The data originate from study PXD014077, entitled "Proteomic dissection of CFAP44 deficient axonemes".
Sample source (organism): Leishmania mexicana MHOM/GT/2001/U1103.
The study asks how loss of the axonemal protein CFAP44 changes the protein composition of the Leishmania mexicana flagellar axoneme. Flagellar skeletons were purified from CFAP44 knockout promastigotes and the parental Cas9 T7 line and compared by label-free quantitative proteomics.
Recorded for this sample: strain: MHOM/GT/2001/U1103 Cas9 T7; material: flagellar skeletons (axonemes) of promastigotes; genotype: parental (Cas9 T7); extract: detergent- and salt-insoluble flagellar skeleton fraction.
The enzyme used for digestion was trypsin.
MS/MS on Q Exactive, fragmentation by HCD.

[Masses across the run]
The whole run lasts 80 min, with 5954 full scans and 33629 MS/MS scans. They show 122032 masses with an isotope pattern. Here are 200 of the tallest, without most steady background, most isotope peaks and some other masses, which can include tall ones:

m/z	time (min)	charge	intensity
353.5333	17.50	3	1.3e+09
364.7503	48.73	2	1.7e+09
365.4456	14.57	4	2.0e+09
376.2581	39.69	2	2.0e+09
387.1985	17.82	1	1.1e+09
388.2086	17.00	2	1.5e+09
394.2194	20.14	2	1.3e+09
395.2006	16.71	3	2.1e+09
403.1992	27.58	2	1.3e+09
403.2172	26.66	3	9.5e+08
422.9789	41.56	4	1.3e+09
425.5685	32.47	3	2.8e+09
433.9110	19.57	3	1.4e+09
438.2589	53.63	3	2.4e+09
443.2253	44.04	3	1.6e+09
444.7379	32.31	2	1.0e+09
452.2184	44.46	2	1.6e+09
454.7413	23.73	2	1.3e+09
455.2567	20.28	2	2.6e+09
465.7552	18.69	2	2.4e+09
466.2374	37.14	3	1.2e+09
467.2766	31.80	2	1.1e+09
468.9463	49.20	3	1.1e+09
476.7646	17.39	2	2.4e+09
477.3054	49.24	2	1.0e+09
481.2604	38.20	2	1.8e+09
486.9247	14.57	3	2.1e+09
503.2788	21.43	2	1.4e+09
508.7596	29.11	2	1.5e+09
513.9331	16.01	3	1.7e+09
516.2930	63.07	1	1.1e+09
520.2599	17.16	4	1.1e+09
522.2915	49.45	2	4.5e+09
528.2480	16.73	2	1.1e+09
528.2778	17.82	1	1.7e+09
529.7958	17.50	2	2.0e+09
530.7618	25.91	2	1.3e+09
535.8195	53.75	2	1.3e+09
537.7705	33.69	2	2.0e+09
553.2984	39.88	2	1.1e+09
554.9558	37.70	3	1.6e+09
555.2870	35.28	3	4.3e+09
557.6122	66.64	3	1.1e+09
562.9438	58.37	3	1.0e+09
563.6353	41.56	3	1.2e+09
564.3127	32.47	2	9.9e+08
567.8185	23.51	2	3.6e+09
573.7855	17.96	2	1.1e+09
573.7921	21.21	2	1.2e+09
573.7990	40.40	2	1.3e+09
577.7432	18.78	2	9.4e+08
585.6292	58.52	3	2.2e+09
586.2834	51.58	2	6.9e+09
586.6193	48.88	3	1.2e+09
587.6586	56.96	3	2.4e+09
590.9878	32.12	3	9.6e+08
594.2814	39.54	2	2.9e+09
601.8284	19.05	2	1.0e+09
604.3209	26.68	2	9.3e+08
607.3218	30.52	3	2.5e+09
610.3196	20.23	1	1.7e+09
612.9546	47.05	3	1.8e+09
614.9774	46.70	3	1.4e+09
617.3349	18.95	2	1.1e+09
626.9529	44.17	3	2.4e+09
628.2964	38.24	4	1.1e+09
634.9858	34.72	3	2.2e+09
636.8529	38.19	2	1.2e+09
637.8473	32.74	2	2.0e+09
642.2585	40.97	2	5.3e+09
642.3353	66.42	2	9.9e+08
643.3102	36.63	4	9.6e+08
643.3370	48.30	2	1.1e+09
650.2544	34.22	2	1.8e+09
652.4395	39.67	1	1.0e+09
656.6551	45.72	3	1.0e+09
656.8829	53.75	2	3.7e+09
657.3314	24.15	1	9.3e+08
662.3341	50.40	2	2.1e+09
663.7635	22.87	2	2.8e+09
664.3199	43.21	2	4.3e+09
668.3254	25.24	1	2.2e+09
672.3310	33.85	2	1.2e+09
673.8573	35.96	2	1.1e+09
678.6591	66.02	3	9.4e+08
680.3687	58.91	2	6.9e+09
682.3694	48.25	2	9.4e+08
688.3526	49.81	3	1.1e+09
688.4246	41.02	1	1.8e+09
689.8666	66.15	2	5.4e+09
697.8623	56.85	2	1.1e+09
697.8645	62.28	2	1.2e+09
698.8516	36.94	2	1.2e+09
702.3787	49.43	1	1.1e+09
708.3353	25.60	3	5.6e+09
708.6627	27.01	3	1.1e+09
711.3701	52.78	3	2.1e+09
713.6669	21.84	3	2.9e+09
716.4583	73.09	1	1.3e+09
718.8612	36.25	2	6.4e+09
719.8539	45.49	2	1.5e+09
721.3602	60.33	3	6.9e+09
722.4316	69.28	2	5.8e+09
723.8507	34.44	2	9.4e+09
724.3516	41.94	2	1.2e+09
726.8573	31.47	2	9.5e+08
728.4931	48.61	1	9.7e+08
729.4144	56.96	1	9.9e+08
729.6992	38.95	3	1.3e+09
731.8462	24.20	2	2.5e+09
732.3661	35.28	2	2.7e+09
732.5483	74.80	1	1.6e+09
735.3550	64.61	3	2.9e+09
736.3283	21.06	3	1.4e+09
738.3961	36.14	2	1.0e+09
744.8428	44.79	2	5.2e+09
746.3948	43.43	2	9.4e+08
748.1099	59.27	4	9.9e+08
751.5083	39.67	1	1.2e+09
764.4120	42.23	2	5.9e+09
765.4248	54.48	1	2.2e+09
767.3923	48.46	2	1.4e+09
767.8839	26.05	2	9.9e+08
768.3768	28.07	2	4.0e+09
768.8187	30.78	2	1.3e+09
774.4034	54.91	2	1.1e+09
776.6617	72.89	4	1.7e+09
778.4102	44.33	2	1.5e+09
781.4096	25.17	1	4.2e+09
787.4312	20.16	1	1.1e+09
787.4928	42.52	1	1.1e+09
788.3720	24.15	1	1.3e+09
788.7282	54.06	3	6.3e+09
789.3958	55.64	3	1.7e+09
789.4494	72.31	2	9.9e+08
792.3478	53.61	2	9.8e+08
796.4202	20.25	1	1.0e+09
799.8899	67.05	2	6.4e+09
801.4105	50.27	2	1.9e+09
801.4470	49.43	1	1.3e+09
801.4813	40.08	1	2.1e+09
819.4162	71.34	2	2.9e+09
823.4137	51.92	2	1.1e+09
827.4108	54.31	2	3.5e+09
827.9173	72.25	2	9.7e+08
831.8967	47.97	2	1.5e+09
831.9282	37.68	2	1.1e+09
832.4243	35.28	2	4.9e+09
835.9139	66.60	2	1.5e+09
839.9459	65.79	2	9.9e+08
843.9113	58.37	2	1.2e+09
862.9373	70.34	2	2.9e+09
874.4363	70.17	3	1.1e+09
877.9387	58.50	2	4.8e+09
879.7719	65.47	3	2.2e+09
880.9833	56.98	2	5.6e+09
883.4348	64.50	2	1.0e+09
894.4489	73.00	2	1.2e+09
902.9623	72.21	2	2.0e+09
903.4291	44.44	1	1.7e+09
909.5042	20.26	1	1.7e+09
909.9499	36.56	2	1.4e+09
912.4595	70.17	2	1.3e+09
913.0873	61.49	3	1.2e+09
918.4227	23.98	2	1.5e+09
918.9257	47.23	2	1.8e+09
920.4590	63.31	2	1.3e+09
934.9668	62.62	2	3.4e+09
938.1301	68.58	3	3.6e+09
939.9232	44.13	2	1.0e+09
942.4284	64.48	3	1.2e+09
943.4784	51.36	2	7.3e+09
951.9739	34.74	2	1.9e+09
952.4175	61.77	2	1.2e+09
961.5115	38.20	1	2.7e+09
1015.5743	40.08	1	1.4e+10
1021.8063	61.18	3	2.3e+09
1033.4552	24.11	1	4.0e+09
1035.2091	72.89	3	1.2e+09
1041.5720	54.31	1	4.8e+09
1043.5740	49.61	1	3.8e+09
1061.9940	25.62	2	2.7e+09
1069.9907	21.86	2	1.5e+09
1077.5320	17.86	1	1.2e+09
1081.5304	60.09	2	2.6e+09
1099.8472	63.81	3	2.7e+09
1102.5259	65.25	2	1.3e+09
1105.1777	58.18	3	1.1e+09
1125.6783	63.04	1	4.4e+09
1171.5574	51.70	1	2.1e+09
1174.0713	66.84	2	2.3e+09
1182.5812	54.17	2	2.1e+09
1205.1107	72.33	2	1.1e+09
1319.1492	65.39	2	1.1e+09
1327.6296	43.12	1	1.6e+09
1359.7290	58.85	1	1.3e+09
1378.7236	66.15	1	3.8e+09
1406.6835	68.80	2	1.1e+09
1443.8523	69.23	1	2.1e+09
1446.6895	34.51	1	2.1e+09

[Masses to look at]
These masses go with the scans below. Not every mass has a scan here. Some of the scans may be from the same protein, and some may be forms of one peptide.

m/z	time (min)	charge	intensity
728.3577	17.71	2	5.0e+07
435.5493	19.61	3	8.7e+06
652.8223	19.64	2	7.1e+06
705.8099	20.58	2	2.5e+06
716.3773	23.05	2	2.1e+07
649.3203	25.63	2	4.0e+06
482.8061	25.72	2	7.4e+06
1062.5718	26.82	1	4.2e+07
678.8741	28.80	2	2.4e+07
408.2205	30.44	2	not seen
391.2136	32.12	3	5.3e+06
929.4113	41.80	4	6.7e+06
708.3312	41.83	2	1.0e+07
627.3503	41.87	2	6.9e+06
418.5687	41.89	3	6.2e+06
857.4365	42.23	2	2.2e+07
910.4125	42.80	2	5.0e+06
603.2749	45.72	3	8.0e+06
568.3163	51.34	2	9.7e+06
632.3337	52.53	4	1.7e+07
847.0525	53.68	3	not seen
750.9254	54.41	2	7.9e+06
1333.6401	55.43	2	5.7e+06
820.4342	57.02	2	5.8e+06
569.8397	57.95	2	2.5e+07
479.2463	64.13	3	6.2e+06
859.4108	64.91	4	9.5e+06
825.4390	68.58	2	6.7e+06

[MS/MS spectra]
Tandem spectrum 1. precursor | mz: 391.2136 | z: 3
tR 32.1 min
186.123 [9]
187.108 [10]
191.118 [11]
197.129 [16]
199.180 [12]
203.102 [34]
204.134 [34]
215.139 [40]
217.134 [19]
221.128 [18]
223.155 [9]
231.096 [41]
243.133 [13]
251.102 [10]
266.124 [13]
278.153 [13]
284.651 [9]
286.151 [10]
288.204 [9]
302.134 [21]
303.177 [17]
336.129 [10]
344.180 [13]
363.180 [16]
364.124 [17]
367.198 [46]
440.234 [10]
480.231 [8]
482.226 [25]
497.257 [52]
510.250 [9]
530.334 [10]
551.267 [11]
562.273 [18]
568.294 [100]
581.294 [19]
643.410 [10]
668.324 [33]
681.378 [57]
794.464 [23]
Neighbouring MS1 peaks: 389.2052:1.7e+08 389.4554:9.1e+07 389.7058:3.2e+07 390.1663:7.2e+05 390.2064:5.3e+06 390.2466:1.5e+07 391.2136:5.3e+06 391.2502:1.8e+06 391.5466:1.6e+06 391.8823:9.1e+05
Annotation: 303.177 -> y2, 440.234 -> y3, 497.257 -> y4, 568.294 -> y5, 284.651 -> y5++, 681.378 -> y6, 794.464 -> y7, 286.151 -> y2-NH3, 480.231 -> y4-NH3, 551.267 -> y5-NH3, 221.128 -> a2, 266.124 -> int AGH, 344.180 -> int TEL
Suggested sequence: FTELLAGHQR 99%
Source protein: Fibronectin type-III domain-containing protein (LMXM_26_2380, E9AYL9)

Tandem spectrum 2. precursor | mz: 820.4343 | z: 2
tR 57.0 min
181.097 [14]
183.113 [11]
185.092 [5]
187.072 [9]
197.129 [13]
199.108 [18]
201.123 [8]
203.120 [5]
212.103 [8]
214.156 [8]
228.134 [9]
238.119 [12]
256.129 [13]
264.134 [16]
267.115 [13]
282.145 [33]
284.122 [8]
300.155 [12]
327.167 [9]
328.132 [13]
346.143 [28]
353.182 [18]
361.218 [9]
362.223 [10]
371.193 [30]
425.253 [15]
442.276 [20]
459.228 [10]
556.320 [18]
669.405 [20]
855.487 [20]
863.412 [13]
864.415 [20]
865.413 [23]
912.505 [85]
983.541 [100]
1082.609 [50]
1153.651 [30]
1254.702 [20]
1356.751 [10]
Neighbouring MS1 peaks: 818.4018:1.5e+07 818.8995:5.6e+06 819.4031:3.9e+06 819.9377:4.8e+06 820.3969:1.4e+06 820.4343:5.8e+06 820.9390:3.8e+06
Annotation: 442.276 -> y4, 556.320 -> y5, 669.405 -> y6, 855.487 -> y7, 912.505 -> y8, 983.541 -> y9, 1082.609 -> y10, 1153.651 -> y11, 1254.702 -> y12, 187.072 -> b2, 284.122 -> b3, 425.253 -> y4-NH3, 256.129 -> a3, 181.097 -> int PT-H2O, 197.129 -> int PV, 199.108 -> int PT, 212.103 -> int NP, 228.134 -> int IN, 282.145 -> int PTT-H2O, 300.155 -> int PTT, 371.193 -> int PTTA
Suggested sequence: GEPTTAVAGWINPVAR as its M+1 isotope 99%
Source protein: Fibronectin type-III domain-containing protein (LMXM_26_2380, E9AYL9)

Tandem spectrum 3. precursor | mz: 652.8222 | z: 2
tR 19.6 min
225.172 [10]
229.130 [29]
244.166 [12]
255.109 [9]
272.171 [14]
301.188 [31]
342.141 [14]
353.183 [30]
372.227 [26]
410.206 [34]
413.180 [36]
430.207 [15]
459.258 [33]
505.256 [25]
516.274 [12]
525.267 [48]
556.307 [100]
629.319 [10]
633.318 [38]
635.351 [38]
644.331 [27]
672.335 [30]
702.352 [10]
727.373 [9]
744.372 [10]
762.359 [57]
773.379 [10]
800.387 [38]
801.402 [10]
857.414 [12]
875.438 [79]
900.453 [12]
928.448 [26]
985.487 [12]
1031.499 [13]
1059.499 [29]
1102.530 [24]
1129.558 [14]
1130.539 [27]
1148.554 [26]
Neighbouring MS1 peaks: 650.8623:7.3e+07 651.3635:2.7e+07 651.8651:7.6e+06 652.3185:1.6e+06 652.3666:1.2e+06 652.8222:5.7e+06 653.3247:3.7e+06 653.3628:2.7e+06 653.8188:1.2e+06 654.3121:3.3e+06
Annotation: 505.256 -> y4, 633.318 -> y5, 762.359 -> y6, 875.438 -> y7, 516.274 -> y8++, 430.207 -> b4, 672.335 -> b6, 800.387 -> b7, 928.448 -> b8, 1059.499 -> b9, 1130.539 -> b10, 229.130 -> y2-NH3, 857.414 -> y7-H2O, 1129.558 -> y9-NH3, 413.180 -> b4-NH3, 900.453 -> a8, 1031.499 -> a9, 1102.530 -> a10
Suggested sequence: ASDRIEQQMAR 99%
Source protein: Nucleolar GTP-binding protein 2 (LMXM_05_0460, E9AKF2)

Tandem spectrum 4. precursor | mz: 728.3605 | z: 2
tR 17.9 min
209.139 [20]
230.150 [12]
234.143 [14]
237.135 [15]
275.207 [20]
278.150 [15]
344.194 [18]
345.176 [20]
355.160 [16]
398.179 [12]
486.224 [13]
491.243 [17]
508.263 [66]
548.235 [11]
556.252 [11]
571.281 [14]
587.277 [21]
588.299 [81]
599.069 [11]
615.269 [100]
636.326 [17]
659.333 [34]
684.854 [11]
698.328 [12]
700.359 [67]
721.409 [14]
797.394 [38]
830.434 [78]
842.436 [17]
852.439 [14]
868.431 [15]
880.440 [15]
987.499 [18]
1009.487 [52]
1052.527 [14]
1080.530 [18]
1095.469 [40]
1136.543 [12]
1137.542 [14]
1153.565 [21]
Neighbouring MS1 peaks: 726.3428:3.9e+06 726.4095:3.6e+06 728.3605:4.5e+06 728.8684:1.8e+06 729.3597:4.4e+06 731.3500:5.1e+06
Annotation: 234.143 -> y2, 491.243 -> y4, 588.299 -> y5, 659.333 -> y6, 987.499 -> y10, 556.252 -> b5, 698.328 -> b7, 797.394 -> b8, 868.431 -> b9, 344.194 -> y3-H2O, 345.176 -> y3-NH3, 571.281 -> y5-NH3, 355.160 -> int PEQ, 398.179 -> int PYH
Suggested sequence: APYHSAAVAPEQSK 90%
Source protein: Fibronectin type-III domain-containing protein (LMXM_26_2380, E9AYL9)

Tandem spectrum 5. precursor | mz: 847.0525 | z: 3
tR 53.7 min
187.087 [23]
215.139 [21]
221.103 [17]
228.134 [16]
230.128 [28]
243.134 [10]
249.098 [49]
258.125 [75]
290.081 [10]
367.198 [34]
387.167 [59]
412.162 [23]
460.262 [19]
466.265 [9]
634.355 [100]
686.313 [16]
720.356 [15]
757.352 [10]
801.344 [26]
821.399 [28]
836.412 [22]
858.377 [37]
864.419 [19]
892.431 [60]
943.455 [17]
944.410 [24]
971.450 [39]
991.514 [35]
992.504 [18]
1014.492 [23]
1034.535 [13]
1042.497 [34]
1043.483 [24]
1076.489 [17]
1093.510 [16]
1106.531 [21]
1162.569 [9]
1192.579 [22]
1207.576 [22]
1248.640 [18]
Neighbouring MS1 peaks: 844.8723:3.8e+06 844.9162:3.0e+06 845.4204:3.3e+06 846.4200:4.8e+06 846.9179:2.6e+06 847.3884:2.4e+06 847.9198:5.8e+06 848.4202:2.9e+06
Annotation: 460.262 -> y3, 720.356 -> y5, 821.399 -> y6, 892.431 -> y7, 991.514 -> y8, 1106.531 -> y9, 1207.576 -> y10, 686.313 -> b6, 801.344 -> b7, 858.377 -> b8, 971.450 -> b9, 1042.497 -> b10, 943.455 -> a9, 1014.492 -> a10
Suggested sequence: SAQRNEDGLAC[+57.0215]ETDVATMEWVR as its M+1 isotope 99%
Source protein: Fibronectin type-III domain-containing protein (LMXM_26_2380, E9AYL9)

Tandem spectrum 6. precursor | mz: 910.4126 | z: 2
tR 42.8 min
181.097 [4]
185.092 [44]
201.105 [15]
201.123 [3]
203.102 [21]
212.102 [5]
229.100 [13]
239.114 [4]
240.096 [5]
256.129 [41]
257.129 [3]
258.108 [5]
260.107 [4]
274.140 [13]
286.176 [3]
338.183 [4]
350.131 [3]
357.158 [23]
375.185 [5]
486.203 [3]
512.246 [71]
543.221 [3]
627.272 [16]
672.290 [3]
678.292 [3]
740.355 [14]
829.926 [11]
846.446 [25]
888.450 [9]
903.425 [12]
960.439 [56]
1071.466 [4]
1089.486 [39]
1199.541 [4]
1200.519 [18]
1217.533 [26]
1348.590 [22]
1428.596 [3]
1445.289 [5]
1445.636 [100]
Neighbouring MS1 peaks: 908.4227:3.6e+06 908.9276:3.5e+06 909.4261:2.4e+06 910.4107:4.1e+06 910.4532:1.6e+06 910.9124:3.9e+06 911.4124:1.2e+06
Annotation: 338.183 -> y2, 512.246 -> y4, 627.272 -> y5, 740.355 -> y6, 903.425 -> y7, 960.439 -> y8, 1089.486 -> y9, 1217.533 -> y10, 1348.590 -> y11, 1445.636 -> y12, 203.102 -> b2, 274.140 -> b3, 375.185 -> b4, 1071.466 -> y9-H2O, 1199.541 -> y10-H2O, 1200.519 -> y10-NH3, 1428.596 -> y12-NH3, 185.092 -> b2-H2O, 256.129 -> b3-H2O, 201.105 -> int PM-CO, 229.100 -> int PM, 240.096 -> int QE-H2O, 258.108 -> int QE, 260.107 -> int MQ, 357.158 -> int PMQ, 486.203 -> int PMQE, 543.221 -> int PMQEG
Suggested sequence: TTATPMQEGYLDSSYR 99%
Source protein: Fibronectin type-III domain-containing protein (LMXM_26_2380, E9AYL9)

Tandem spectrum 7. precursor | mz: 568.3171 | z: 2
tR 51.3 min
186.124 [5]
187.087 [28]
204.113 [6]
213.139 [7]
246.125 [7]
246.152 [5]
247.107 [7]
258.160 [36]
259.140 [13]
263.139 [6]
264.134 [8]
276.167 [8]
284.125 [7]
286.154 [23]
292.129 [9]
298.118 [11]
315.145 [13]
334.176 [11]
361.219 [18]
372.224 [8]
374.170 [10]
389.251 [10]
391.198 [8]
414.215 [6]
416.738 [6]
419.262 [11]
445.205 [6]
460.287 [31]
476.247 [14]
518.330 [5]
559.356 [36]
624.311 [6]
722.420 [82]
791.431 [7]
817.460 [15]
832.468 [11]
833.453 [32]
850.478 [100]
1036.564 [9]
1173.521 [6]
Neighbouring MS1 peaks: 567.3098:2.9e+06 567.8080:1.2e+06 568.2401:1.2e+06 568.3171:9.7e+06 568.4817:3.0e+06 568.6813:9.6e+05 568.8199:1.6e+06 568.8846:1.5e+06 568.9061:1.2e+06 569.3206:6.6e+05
Annotation: 276.167 -> y2, 389.251 -> y3, 460.287 -> y4, 559.356 -> y5, 722.420 -> y6, 850.478 -> y7, 1036.564 -> y8, 286.154 -> b2, 414.215 -> b3, 259.140 -> y2-NH3, 372.224 -> y3-NH3, 832.468 -> y7-H2O, 833.453 -> y7-NH3, 416.738 -> y7-H2O++, 258.160 -> a2, 263.139 -> int YV, 264.134 -> int QY-CO, 292.129 -> int QY, 315.145 -> int WQ, 334.176 -> int YVA, 391.198 -> int QYV
Suggested sequence: VWQYVALTR 99%
Source protein: Nucleolar GTP-binding protein 2 (LMXM_05_0460, E9AKF2)

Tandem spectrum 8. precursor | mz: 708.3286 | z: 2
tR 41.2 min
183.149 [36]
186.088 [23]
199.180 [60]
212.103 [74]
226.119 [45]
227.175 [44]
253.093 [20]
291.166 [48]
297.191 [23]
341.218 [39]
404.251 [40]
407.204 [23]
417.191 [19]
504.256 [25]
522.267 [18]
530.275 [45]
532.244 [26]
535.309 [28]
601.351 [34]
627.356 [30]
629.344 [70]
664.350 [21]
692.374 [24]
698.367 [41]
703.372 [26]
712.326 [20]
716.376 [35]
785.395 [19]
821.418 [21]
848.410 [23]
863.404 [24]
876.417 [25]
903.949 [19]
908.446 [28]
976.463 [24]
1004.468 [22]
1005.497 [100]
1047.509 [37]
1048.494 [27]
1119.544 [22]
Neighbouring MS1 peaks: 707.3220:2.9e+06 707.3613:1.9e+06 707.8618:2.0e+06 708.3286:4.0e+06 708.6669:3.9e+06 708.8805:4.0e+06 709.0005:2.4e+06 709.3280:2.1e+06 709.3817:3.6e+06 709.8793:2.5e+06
Annotation: no assignments
Suggested sequence: unknown
A peptide near this m/z would explain some peaks: IINAPSEGGANVFK (2+, m/z 708.88): 227.175 -> b2, 341.218 -> b3, 692.374 -> y7, 821.418 -> y8, 908.446 -> y9, 1005.497 -> y10

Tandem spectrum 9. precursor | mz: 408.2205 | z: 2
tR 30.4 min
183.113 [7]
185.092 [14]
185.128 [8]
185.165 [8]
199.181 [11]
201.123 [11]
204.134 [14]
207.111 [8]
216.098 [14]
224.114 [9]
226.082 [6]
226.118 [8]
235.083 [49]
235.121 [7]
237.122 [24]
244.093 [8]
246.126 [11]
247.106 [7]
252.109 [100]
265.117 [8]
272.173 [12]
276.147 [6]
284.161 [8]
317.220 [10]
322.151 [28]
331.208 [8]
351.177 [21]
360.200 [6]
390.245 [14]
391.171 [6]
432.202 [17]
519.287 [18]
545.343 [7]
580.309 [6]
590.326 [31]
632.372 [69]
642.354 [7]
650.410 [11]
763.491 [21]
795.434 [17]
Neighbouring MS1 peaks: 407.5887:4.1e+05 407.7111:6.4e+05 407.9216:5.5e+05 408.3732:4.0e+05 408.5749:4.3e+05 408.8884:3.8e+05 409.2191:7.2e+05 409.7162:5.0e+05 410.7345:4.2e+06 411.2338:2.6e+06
Annotation: no assignments
Suggested sequence: not identified

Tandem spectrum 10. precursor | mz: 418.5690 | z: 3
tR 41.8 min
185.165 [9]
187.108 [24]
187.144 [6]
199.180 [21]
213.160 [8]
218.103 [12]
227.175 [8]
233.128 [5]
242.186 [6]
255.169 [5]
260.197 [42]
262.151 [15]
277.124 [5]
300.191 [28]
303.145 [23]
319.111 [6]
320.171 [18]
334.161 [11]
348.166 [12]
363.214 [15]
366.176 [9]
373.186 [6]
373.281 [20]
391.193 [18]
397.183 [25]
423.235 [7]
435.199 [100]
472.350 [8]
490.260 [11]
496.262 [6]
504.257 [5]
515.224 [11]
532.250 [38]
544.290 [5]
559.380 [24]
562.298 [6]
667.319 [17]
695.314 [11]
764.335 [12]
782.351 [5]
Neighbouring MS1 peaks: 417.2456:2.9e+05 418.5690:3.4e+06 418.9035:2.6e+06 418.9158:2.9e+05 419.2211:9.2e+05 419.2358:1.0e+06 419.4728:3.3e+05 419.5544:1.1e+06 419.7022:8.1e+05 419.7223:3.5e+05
Annotation: 260.197 -> y2, 373.281 -> y3, 187.144 -> y3++, 472.350 -> y4, 559.380 -> y5, 320.171 -> b2, 435.199 -> b3, 218.103 -> b3++, 532.250 -> b4, 695.314 -> b5, 782.351 -> b6, 242.186 -> y2-H2O, 303.145 -> b2-NH3, 515.224 -> b4-NH3, 764.335 -> b6-H2O, 504.257 -> a4, 667.319 -> a5, 185.165 -> int VI-CO, 187.108 -> int SV, 199.180 -> int II-CO, 213.160 -> int VI, 227.175 -> int II, 300.191 -> int SVI
Suggested sequence: YRDPYSVIIK 99%
Source protein: Nucleolar GTP-binding protein 2 (LMXM_05_0460, E9AKF2)

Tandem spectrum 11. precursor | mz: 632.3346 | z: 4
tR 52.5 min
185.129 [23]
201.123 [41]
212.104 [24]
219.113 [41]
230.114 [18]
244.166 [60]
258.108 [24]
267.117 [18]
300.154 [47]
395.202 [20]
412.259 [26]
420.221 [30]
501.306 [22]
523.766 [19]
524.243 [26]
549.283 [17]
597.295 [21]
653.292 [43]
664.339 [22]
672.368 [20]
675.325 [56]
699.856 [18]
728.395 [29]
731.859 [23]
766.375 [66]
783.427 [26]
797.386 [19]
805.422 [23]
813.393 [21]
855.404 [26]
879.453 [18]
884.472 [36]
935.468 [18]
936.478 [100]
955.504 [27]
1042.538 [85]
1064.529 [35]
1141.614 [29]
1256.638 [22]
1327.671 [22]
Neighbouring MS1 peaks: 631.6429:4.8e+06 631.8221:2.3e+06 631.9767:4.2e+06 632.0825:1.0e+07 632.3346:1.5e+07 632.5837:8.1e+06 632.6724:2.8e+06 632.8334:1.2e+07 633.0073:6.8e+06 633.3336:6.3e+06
Annotation: 783.427 -> y6, 884.472 -> y7, 955.504 -> y8, 1042.538 -> y9, 1141.614 -> y10, 1256.638 -> y11, 1327.671 -> y12, 664.339 -> y12++, 699.856 -> y13++, 201.123 -> b2, 728.395 -> b8, 212.104 -> int AAS-H2O, 230.114 -> int AAS, 258.108 -> int AAD
Suggested sequence: LSISGAQAVAASAAADVSATSQQHRK as its M+1 isotope 90%
Source protein: Axonemal dynein intermediate chain protein (LMXM_15_0540, E9AQ51)

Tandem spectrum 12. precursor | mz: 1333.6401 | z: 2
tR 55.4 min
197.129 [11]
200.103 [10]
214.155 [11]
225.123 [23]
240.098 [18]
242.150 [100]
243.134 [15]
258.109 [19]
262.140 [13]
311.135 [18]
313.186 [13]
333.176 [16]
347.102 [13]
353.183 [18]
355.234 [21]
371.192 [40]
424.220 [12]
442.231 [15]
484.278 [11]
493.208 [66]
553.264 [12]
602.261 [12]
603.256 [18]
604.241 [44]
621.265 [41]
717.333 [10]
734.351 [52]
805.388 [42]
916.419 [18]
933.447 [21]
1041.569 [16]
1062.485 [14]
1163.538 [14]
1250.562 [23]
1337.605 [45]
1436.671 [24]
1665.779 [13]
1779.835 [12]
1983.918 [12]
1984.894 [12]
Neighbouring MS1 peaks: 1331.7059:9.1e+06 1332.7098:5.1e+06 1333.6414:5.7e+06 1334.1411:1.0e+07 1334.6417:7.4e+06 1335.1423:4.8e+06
Annotation: 262.140 -> y2, 333.176 -> y3, 493.208 -> y4, 621.265 -> y5, 734.351 -> y6, 805.388 -> y7, 933.447 -> y8, 1062.485 -> y9, 1163.538 -> y10, 1250.562 -> y11, 1337.605 -> y12, 1436.671 -> y13, 1665.779 -> y15, 1779.835 -> y16, 1983.918 -> y18, 242.150 -> b2, 355.234 -> b3, 484.278 -> b4, 603.256 -> y5-H2O, 604.241 -> y5-NH3, 916.419 -> y8-NH3, 225.123 -> b2-NH3, 214.155 -> a2, 200.103 -> int QA, 240.098 -> int EQ-H2O, 243.134 -> int LE, 258.109 -> int EQ, 313.186 -> int QAL, 347.102 -> int C[+57.0215]AD, 353.183 -> int QLE-H2O, 371.192 -> int QLE, 442.231 -> int LEQA
Suggested sequence: LQLEQAGFNTQVSSTEQALQC[+57.0215]ADK 99%
Source protein: Axonemal dynein intermediate chain protein (LMXM_15_0540, E9AQ51)

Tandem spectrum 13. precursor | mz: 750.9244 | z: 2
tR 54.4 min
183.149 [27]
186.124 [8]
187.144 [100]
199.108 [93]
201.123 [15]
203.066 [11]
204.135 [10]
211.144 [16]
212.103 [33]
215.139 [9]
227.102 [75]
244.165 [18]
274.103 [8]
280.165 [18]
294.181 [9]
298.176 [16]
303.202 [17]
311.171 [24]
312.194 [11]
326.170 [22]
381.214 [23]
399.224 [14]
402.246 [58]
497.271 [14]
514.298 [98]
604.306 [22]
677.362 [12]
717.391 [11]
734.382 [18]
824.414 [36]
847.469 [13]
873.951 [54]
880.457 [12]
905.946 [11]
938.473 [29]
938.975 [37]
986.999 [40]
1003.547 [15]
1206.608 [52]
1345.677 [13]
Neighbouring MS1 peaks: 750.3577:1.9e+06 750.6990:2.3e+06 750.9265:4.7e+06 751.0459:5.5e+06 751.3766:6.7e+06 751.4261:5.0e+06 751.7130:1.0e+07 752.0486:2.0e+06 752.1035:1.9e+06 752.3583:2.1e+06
Annotation: 204.135 -> y2, 303.202 -> y3, 514.298 -> y5, 677.362 -> y6, 734.382 -> y7, 847.469 -> y8, 1003.547 -> y10, 199.108 -> b2, 312.194 -> b3, 399.224 -> b4, 186.124 -> y2-H2O, 497.271 -> y5-NH3, 294.181 -> b3-H2O, 381.214 -> b4-H2O, 280.165 -> int PIS-H2O, 298.176 -> int PIS, 311.171 -> int PNV
Suggested sequence: TPISVGVIGYPNVGK 99%
Source protein: Nucleolar GTP-binding protein 2 (LMXM_05_0460, E9AKF2)
Apparently also in the isolation window: TIPEVAM[+15.9949]MRPTQYLSDNIR (3+, m/z 751.04): 215.139 -> b2, 402.246 -> y3, 604.306 -> y5, 717.391 -> y6, 880.457 -> y7, 1206.608 -> y10

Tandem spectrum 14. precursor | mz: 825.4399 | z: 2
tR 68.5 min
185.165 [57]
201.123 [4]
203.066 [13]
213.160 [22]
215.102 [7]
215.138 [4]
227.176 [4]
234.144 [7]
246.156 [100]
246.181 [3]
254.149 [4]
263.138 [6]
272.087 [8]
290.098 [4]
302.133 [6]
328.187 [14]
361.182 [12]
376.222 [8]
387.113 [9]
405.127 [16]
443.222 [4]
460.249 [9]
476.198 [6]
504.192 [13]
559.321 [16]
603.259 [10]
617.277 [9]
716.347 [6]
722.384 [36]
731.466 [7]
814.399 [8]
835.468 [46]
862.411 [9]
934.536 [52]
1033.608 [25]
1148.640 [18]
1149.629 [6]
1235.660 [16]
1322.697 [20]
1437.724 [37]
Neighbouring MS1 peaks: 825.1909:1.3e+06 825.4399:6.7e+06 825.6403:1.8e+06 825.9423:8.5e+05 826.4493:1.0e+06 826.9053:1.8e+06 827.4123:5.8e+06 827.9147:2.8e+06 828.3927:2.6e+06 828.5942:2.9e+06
Annotation: 246.156 -> y2, 361.182 -> y3, 460.249 -> y4, 559.321 -> y5, 722.384 -> y6, 835.468 -> y7, 934.536 -> y8, 1033.608 -> y9, 1148.640 -> y10, 1235.660 -> y11, 1322.697 -> y12, 1437.724 -> y13, 213.160 -> b2, 328.187 -> b3, 617.277 -> b6, 716.347 -> b7, 443.222 -> y4-NH3, 185.165 -> a2, 203.066 -> int DS, 215.102 -> int DV, 263.138 -> int YV, 272.087 -> int DSS-H2O, 290.098 -> int DSS, 302.133 -> int SDV, 376.222 -> int VLY, 405.127 -> int DSSD
Suggested sequence: VIDSSDVVLYVVDAR 99%
Source protein: Nucleolar GTP-binding protein 2 (LMXM_05_0460, E9AKF2)

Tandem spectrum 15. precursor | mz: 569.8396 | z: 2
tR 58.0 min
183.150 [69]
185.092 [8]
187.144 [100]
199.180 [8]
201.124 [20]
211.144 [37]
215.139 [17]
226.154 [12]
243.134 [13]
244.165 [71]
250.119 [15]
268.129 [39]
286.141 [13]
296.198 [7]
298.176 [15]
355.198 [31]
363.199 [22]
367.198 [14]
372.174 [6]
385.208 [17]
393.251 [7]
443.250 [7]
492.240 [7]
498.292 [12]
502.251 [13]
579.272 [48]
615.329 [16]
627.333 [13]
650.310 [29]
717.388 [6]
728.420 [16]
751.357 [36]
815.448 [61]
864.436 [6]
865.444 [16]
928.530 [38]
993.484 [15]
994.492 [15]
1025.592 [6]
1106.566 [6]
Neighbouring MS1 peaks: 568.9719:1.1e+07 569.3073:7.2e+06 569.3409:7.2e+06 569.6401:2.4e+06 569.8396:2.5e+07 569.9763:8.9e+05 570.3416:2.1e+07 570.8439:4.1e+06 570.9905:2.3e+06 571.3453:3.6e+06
Annotation: 244.165 -> y2, 502.251 -> y4, 615.329 -> y5, 728.420 -> y6, 815.448 -> y7, 928.530 -> y8, 1025.592 -> y9, 211.144 -> b2, 226.154 -> y2-H2O, 355.198 -> y3-H2O, 393.251 -> b4-H2O, 183.150 -> a2, 201.124 -> int LS, 243.134 -> int LE, 298.176 -> int PLS, 372.174 -> int LEE, 443.250 -> int SLLE
Suggested sequence: LPLSLLEEPK 99%
Source protein: Nucleolar GTP-binding protein 2 (LMXM_05_0460, E9AKF2)
Apparently also in the isolation window: TIPSTVLEITASESTR (3+, m/z 568.97): 215.139 -> b2, 363.199 -> y3, 492.240 -> y4, 579.272 -> y5, 650.310 -> y6, 751.357 -> y7, 864.436 -> y8, 993.484 -> y9, 1106.566 -> y10

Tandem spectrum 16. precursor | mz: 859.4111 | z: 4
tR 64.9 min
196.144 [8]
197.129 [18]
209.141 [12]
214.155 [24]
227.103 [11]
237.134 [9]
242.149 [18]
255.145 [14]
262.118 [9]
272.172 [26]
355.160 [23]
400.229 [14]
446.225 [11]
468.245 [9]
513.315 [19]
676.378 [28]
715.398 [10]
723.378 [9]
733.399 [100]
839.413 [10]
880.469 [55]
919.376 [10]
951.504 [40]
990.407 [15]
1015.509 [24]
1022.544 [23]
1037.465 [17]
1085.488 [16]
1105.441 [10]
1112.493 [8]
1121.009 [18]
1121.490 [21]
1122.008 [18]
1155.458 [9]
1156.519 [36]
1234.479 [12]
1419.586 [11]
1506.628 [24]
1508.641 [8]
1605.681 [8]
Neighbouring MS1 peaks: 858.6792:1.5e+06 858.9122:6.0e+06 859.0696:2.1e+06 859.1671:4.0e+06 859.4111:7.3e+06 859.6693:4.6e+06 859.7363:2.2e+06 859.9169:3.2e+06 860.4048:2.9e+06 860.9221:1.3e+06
Annotation: 272.172 -> y2, 400.229 -> y3, 513.315 -> y4, 676.378 -> y5, 733.399 -> y6, 880.469 -> y7, 951.504 -> y8, 1022.544 -> y9, 715.398 -> b7, 1015.509 -> b10, 1085.488 -> b20++, 1121.009 -> b21++, 1156.519 -> b22++, 255.145 -> y2-NH3, 1112.493 -> b21-NH3++, 214.155 -> int LQ-CO, 242.149 -> int LQ
Suggested sequence: KPTSTTVANDPLFDEAHDDDAAVAAFGYLQPR as its M+2 isotope 90%
Source protein: Fibronectin type-III domain-containing protein (LMXM_26_2380, E9AYL9)

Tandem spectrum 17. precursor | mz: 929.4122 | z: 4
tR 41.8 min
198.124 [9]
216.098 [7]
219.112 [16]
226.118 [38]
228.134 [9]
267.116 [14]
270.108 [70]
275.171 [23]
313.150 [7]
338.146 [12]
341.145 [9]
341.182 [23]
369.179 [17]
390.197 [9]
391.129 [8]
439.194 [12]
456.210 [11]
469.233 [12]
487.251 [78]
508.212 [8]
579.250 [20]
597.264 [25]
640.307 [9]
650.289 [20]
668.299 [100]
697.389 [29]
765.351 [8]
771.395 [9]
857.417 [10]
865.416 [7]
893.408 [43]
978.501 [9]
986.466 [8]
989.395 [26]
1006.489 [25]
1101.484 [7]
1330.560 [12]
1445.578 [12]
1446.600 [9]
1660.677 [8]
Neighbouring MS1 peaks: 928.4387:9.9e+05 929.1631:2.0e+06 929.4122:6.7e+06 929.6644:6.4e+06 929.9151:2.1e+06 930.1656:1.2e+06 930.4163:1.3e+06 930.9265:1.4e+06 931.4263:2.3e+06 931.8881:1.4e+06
Annotation: 275.171 -> y3, 390.197 -> y4, 487.251 -> y5, 697.389 -> y7, 857.417 -> y8, 986.466 -> y9, 1101.484 -> y10, 1330.560 -> y13, 1445.578 -> y14, 338.146 -> b3, 439.194 -> b4, 597.264 -> b6, 668.299 -> b7, 765.351 -> b8, 893.408 -> b9, 1006.489 -> b10, 508.212 -> b5-H2O, 579.250 -> b6-H2O, 650.289 -> b7-H2O, 640.307 -> a7, 865.416 -> a9, 978.501 -> a10, 198.124 -> int PQ-CO, 216.098 -> int SAG, 226.118 -> int PQ, 270.108 -> int PGD, 341.145 -> int PDGA, 369.179 -> int PGDV, 456.210 -> int PGDVS
Suggested sequence: AEHTSAAPQLPGDVSAGAYDDSKDGGDDEC[+57.0215]PLPDGAK as its M+1 isotope 90%
Source protein: Fibronectin type-III domain-containing protein (LMXM_26_2380, E9AYL9)

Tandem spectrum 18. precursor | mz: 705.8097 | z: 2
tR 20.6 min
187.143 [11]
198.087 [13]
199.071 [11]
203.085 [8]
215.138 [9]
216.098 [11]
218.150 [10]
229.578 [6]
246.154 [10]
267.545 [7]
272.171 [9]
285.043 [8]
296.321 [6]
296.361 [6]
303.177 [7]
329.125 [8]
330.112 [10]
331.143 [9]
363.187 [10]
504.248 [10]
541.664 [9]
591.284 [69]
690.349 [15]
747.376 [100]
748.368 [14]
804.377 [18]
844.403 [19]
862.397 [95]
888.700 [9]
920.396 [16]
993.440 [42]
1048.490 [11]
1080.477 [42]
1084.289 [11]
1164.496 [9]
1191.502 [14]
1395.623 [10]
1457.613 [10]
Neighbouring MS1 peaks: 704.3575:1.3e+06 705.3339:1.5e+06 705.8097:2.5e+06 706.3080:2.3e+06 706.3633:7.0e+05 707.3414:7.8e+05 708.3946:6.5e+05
Annotation: 504.248 -> y5, 591.284 -> y6, 690.349 -> y7, 747.376 -> y8, 862.397 -> y9, 993.440 -> y10, 1080.477 -> y11, 203.085 -> b2, 331.143 -> b3, 844.403 -> y9-H2O, 1191.502 -> y12-NH3, 198.087 -> int QS-H2O, 216.098 -> int QS
Suggested sequence: AMQSMN[+0.9840]GVSGGNTR 98%
Source protein: Axonemal dynein intermediate chain protein (LMXM_15_0540, E9AQ51)

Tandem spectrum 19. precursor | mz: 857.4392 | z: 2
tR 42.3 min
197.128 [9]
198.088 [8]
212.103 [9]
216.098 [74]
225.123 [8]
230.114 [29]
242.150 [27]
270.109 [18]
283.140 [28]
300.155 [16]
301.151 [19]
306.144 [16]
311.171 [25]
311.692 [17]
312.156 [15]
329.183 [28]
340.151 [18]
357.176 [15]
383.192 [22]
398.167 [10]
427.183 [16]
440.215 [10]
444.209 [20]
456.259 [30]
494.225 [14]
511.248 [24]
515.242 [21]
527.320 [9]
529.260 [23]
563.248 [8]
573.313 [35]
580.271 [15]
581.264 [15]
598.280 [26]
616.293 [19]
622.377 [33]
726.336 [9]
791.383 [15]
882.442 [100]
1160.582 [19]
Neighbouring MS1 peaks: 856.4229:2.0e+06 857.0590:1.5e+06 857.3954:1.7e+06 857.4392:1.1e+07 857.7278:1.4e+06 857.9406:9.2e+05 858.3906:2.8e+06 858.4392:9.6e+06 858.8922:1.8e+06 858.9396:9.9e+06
Annotation: 573.313 -> y5, 882.442 -> y8, 306.144 -> b3
Suggested sequence: AAYLNDALPPDAAQQR 45%
Source protein: Fibronectin type-III domain-containing protein (LMXM_26_2380, E9AYL9), if the peptide is right

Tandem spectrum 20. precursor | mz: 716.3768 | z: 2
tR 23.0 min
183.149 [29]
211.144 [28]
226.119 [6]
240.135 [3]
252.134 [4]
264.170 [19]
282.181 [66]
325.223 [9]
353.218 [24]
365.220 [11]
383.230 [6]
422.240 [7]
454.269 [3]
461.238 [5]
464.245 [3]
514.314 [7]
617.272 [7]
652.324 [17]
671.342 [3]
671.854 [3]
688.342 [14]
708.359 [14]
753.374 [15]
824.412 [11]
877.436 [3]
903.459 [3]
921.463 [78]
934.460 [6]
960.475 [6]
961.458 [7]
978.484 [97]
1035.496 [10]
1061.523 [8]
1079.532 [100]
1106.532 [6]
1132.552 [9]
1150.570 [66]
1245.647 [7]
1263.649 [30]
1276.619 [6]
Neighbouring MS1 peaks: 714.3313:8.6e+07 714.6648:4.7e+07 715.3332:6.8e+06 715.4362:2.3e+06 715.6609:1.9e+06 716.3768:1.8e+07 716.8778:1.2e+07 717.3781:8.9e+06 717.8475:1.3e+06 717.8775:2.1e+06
Annotation: 464.245 -> y4, 652.324 -> y6, 753.374 -> y7, 824.412 -> y8, 921.463 -> y9, 461.238 -> y9++, 978.484 -> y10, 1079.532 -> y11, 1150.570 -> y12, 1263.649 -> y13, 282.181 -> b3, 353.218 -> b4, 454.269 -> b5, 903.459 -> y9-H2O, 960.475 -> y10-H2O, 961.458 -> y10-NH3, 1061.523 -> y11-H2O, 1132.552 -> y12-H2O, 1245.647 -> y13-H2O, 671.854 -> y14-H2O++, 264.170 -> b3-H2O, 325.223 -> a4, 183.149 -> int PL-CO, 211.144 -> int PL, 226.119 -> int GPA, 383.230 -> int PLAT
Suggested sequence: APLATGPATSTSTTR 99%
Source protein: Fibronectin type-III domain-containing protein (LMXM_26_2380, E9AYL9)

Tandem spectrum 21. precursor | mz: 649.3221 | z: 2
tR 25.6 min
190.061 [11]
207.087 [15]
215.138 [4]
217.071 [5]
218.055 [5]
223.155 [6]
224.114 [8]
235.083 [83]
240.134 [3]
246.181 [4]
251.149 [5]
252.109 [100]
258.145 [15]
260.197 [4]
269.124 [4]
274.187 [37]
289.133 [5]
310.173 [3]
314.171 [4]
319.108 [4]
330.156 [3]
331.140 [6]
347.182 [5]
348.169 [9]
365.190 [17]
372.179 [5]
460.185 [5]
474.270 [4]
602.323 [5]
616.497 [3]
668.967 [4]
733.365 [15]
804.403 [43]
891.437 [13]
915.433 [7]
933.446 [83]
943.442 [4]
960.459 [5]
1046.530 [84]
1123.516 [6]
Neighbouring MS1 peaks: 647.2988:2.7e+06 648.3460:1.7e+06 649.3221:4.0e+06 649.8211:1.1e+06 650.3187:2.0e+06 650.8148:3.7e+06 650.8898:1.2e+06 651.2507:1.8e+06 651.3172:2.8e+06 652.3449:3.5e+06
Annotation: 274.187 -> y2, 474.270 -> y4, 602.323 -> y5, 733.365 -> y6, 804.403 -> y7, 933.446 -> y8, 1046.530 -> y9, 252.109 -> b2, 365.190 -> b3, 1123.516 -> b10, 915.433 -> y8-H2O, 235.083 -> b2-NH3, 347.182 -> b3-H2O, 348.169 -> b3-NH3, 224.114 -> a2, 223.155 -> int HL-CO, 251.149 -> int HL, 314.171 -> int LEA, 331.140 -> int AMQ, 460.185 -> int EAMQ
Suggested sequence: NHLEAMQAEVR 99%
Source protein: Axonemal dynein intermediate chain protein (LMXM_15_0540, E9AQ51)

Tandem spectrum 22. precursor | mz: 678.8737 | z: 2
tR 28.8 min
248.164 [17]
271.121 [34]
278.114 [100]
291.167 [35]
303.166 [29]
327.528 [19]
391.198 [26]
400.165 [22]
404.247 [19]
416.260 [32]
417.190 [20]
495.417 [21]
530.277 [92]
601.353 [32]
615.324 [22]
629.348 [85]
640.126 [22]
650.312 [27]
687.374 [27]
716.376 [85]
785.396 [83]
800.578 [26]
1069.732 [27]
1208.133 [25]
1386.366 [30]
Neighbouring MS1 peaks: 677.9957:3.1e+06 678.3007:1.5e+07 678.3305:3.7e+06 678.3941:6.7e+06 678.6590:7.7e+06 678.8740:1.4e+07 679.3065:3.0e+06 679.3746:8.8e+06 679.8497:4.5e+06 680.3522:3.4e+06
Annotation: no assignments
Suggested sequence: unassigned

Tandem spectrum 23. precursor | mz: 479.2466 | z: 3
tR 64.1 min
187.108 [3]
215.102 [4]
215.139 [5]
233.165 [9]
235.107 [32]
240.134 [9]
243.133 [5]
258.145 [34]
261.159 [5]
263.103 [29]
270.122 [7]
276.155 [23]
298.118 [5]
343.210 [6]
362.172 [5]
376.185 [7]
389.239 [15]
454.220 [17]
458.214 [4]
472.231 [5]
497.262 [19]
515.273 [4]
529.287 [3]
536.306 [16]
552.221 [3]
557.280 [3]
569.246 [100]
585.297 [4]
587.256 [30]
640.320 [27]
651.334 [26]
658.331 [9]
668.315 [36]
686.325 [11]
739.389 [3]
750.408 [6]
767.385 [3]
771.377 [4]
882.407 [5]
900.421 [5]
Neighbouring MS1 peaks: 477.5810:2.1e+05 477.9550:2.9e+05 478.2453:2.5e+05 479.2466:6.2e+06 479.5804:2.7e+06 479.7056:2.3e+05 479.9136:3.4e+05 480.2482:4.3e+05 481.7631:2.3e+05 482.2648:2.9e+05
Annotation: 276.155 -> y2, 389.239 -> y3, 536.306 -> y4, 651.334 -> y5, 750.408 -> y6, 472.231 -> b3, 587.256 -> b4, 686.325 -> b5, 900.421 -> b7, 258.145 -> y2-H2O, 298.118 -> b2-H2O, 454.220 -> b3-H2O, 569.246 -> b4-H2O, 668.315 -> b5-H2O, 767.385 -> b6-H2O, 882.407 -> b7-H2O, 658.331 -> a5, 187.108 -> int DV-CO, 215.102 -> int DV, 215.139 -> int LE-CO, 233.165 -> int FL-CO, 235.107 -> int DF-CO, 243.133 -> int LE, 261.159 -> int FL, 263.103 -> int DF, 362.172 -> int VDF, 376.185 -> int DFL, 458.214 -> int WRD, 557.280 -> int WRDV
Suggested sequence: EWRDVVDFLEK 99%
Source protein: Nucleolar GTP-binding protein 2 (LMXM_05_0460, E9AKF2)

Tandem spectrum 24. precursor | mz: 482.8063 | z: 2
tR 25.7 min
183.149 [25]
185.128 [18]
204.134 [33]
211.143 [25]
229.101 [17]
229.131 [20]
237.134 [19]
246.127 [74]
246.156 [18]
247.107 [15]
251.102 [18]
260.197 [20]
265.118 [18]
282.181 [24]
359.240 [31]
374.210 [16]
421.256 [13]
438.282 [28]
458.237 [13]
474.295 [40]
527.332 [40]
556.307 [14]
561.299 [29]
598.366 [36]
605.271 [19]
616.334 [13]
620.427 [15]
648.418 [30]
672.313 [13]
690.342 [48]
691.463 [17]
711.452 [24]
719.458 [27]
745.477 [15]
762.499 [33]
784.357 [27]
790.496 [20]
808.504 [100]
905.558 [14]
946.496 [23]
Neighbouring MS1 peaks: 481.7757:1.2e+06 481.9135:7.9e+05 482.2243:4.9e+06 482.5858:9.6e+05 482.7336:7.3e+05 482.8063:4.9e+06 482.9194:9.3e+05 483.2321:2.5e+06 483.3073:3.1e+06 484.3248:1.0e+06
Annotation: 246.156 -> y2, 527.332 -> y5, 598.366 -> y6, 711.452 -> y7, 808.504 -> y8, 438.282 -> b4, 648.418 -> b6, 719.458 -> b7, 790.496 -> b8, 229.131 -> y2-NH3, 237.134 -> b2-NH3, 421.256 -> b4-NH3, 620.427 -> a6, 691.463 -> a7, 762.499 -> a8, 474.295 -> p-NH3++, 282.181 -> int PLA
Suggested sequence: RPLAPLAAR 99%
Source protein: Fibronectin type-III domain-containing protein (LMXM_26_2380, E9AYL9)

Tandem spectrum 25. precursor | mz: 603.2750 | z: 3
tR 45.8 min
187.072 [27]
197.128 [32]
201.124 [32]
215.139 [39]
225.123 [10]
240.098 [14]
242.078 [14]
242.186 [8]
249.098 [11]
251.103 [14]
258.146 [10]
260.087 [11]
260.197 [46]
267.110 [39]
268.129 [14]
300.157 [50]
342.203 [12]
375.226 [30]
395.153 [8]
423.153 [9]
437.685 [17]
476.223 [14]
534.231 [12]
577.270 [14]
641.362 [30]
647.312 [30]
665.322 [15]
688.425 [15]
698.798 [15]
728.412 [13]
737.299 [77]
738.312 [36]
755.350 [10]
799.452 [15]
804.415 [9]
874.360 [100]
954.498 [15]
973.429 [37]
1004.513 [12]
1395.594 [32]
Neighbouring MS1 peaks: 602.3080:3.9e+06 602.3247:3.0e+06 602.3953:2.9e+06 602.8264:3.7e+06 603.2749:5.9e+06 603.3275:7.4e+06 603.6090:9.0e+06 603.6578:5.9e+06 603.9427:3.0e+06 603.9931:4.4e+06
Annotation: 476.223 -> y3, 577.270 -> y4, 737.299 -> y5, 874.360 -> y6, 437.685 -> y6++, 973.429 -> y7, 1395.594 -> y11, 300.157 -> b3, 242.078 -> int GSD-H2O, 258.146 -> int IGS, 260.087 -> int GSD, 423.153 -> int GSDY
Suggested sequence: LGEIGSDYVHC[+57.0215]TWDR 99%
Source protein: Fibronectin type-III domain-containing protein (LMXM_26_2380, E9AYL9)

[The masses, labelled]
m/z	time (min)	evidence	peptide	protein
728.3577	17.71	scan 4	APYHSAAVAPEQSK	Fibronectin type-III domain-containing protein (E9AYL9)
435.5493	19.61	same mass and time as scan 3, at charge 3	ASDRIEQQMAR	Nucleolar GTP-binding protein 2 (E9AKF2)
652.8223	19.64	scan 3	ASDRIEQQMAR	Nucleolar GTP-binding protein 2 (E9AKF2)
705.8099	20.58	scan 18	AMQSMN[+0.9840]GVSGGNTR	Axonemal dynein intermediate chain protein (E9AQ51)
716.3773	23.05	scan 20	APLATGPATSTSTTR	Fibronectin type-III domain-containing protein (E9AYL9)
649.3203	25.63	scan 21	NHLEAMQAEVR	Axonemal dynein intermediate chain protein (E9AQ51)
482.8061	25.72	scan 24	RPLAPLAAR	Fibronectin type-III domain-containing protein (E9AYL9)
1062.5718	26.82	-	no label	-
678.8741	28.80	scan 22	no label	-
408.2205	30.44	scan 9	no label	-
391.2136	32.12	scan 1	FTELLAGHQR	Fibronectin type-III domain-containing protein (E9AYL9)
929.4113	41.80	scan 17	AEHTSAAPQLPGDVSAGAYDDSKDGGDDEC[+57.0215]PLPDGAK as its M+1 isotope	Fibronectin type-III domain-containing protein (E9AYL9)
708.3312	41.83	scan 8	no label	-
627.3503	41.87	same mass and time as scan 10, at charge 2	YRDPYSVIIK	Nucleolar GTP-binding protein 2 (E9AKF2)
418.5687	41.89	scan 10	YRDPYSVIIK	Nucleolar GTP-binding protein 2 (E9AKF2)
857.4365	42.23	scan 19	AAYLNDALPPDAAQQR (only a guess)	Fibronectin type-III domain-containing protein (E9AYL9), if the peptide is right
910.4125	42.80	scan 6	TTATPMQEGYLDSSYR	Fibronectin type-III domain-containing protein (E9AYL9)
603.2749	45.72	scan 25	LGEIGSDYVHC[+57.0215]TWDR	Fibronectin type-III domain-containing protein (E9AYL9)
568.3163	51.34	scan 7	VWQYVALTR	Nucleolar GTP-binding protein 2 (E9AKF2)
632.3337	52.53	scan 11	LSISGAQAVAASAAADVSATSQQHRK as its M+1 isotope	Axonemal dynein intermediate chain protein (E9AQ51)
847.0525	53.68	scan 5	SAQRNEDGLAC[+57.0215]ETDVATMEWVR as its M+1 isotope	Fibronectin type-III domain-containing protein (E9AYL9)
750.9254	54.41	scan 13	TPISVGVIGYPNVGK	Nucleolar GTP-binding protein 2 (E9AKF2)
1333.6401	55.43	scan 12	LQLEQAGFNTQVSSTEQALQC[+57.0215]ADK	Axonemal dynein intermediate chain protein (E9AQ51)
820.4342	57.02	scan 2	GEPTTAVAGWINPVAR as its M+1 isotope	Fibronectin type-III domain-containing protein (E9AYL9)
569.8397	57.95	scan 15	LPLSLLEEPK	Nucleolar GTP-binding protein 2 (E9AKF2)
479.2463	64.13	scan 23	EWRDVVDFLEK	Nucleolar GTP-binding protein 2 (E9AKF2)
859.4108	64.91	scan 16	KPTSTTVANDPLFDEAHDDDAAVAAFGYLQPR as its M+2 isotope	Fibronectin type-III domain-containing protein (E9AYL9)
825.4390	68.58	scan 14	VIDSSDVVLYVVDAR	Nucleolar GTP-binding protein 2 (E9AKF2)

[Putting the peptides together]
- Scans 1, 2, 4, 5, 6, 16, 17, 20, 24 and 25: 10 peptides of Fibronectin type-III domain-containing protein (LMXM_26_2380, E9AYL9). These scans cover residues 224-260, 317-353, 453-484, 1276-1289, 2437-2446, 2474-2489, 3195-3203, 3764-3778 and 4314-4329 of its 5059 residues. Scan 19 may belong here too.
- Scans 3, 7, 10, 13, 14, 15 and 23: 7 peptides of Nucleolar GTP-binding protein 2 (LMXM_05_0460, E9AKF2). These scans cover residues 61-71, 101-110, 114-123, 213-227, 317-331, 355-363 and 425-435 of its 627 residues.
- Scans 11, 12, 18 and 21: 4 peptides of Axonemal dynein intermediate chain protein (LMXM_15_0540, E9AQ51). These scans cover residues 23-33, 160-183, 259-272 and 473-498 of its 678 residues.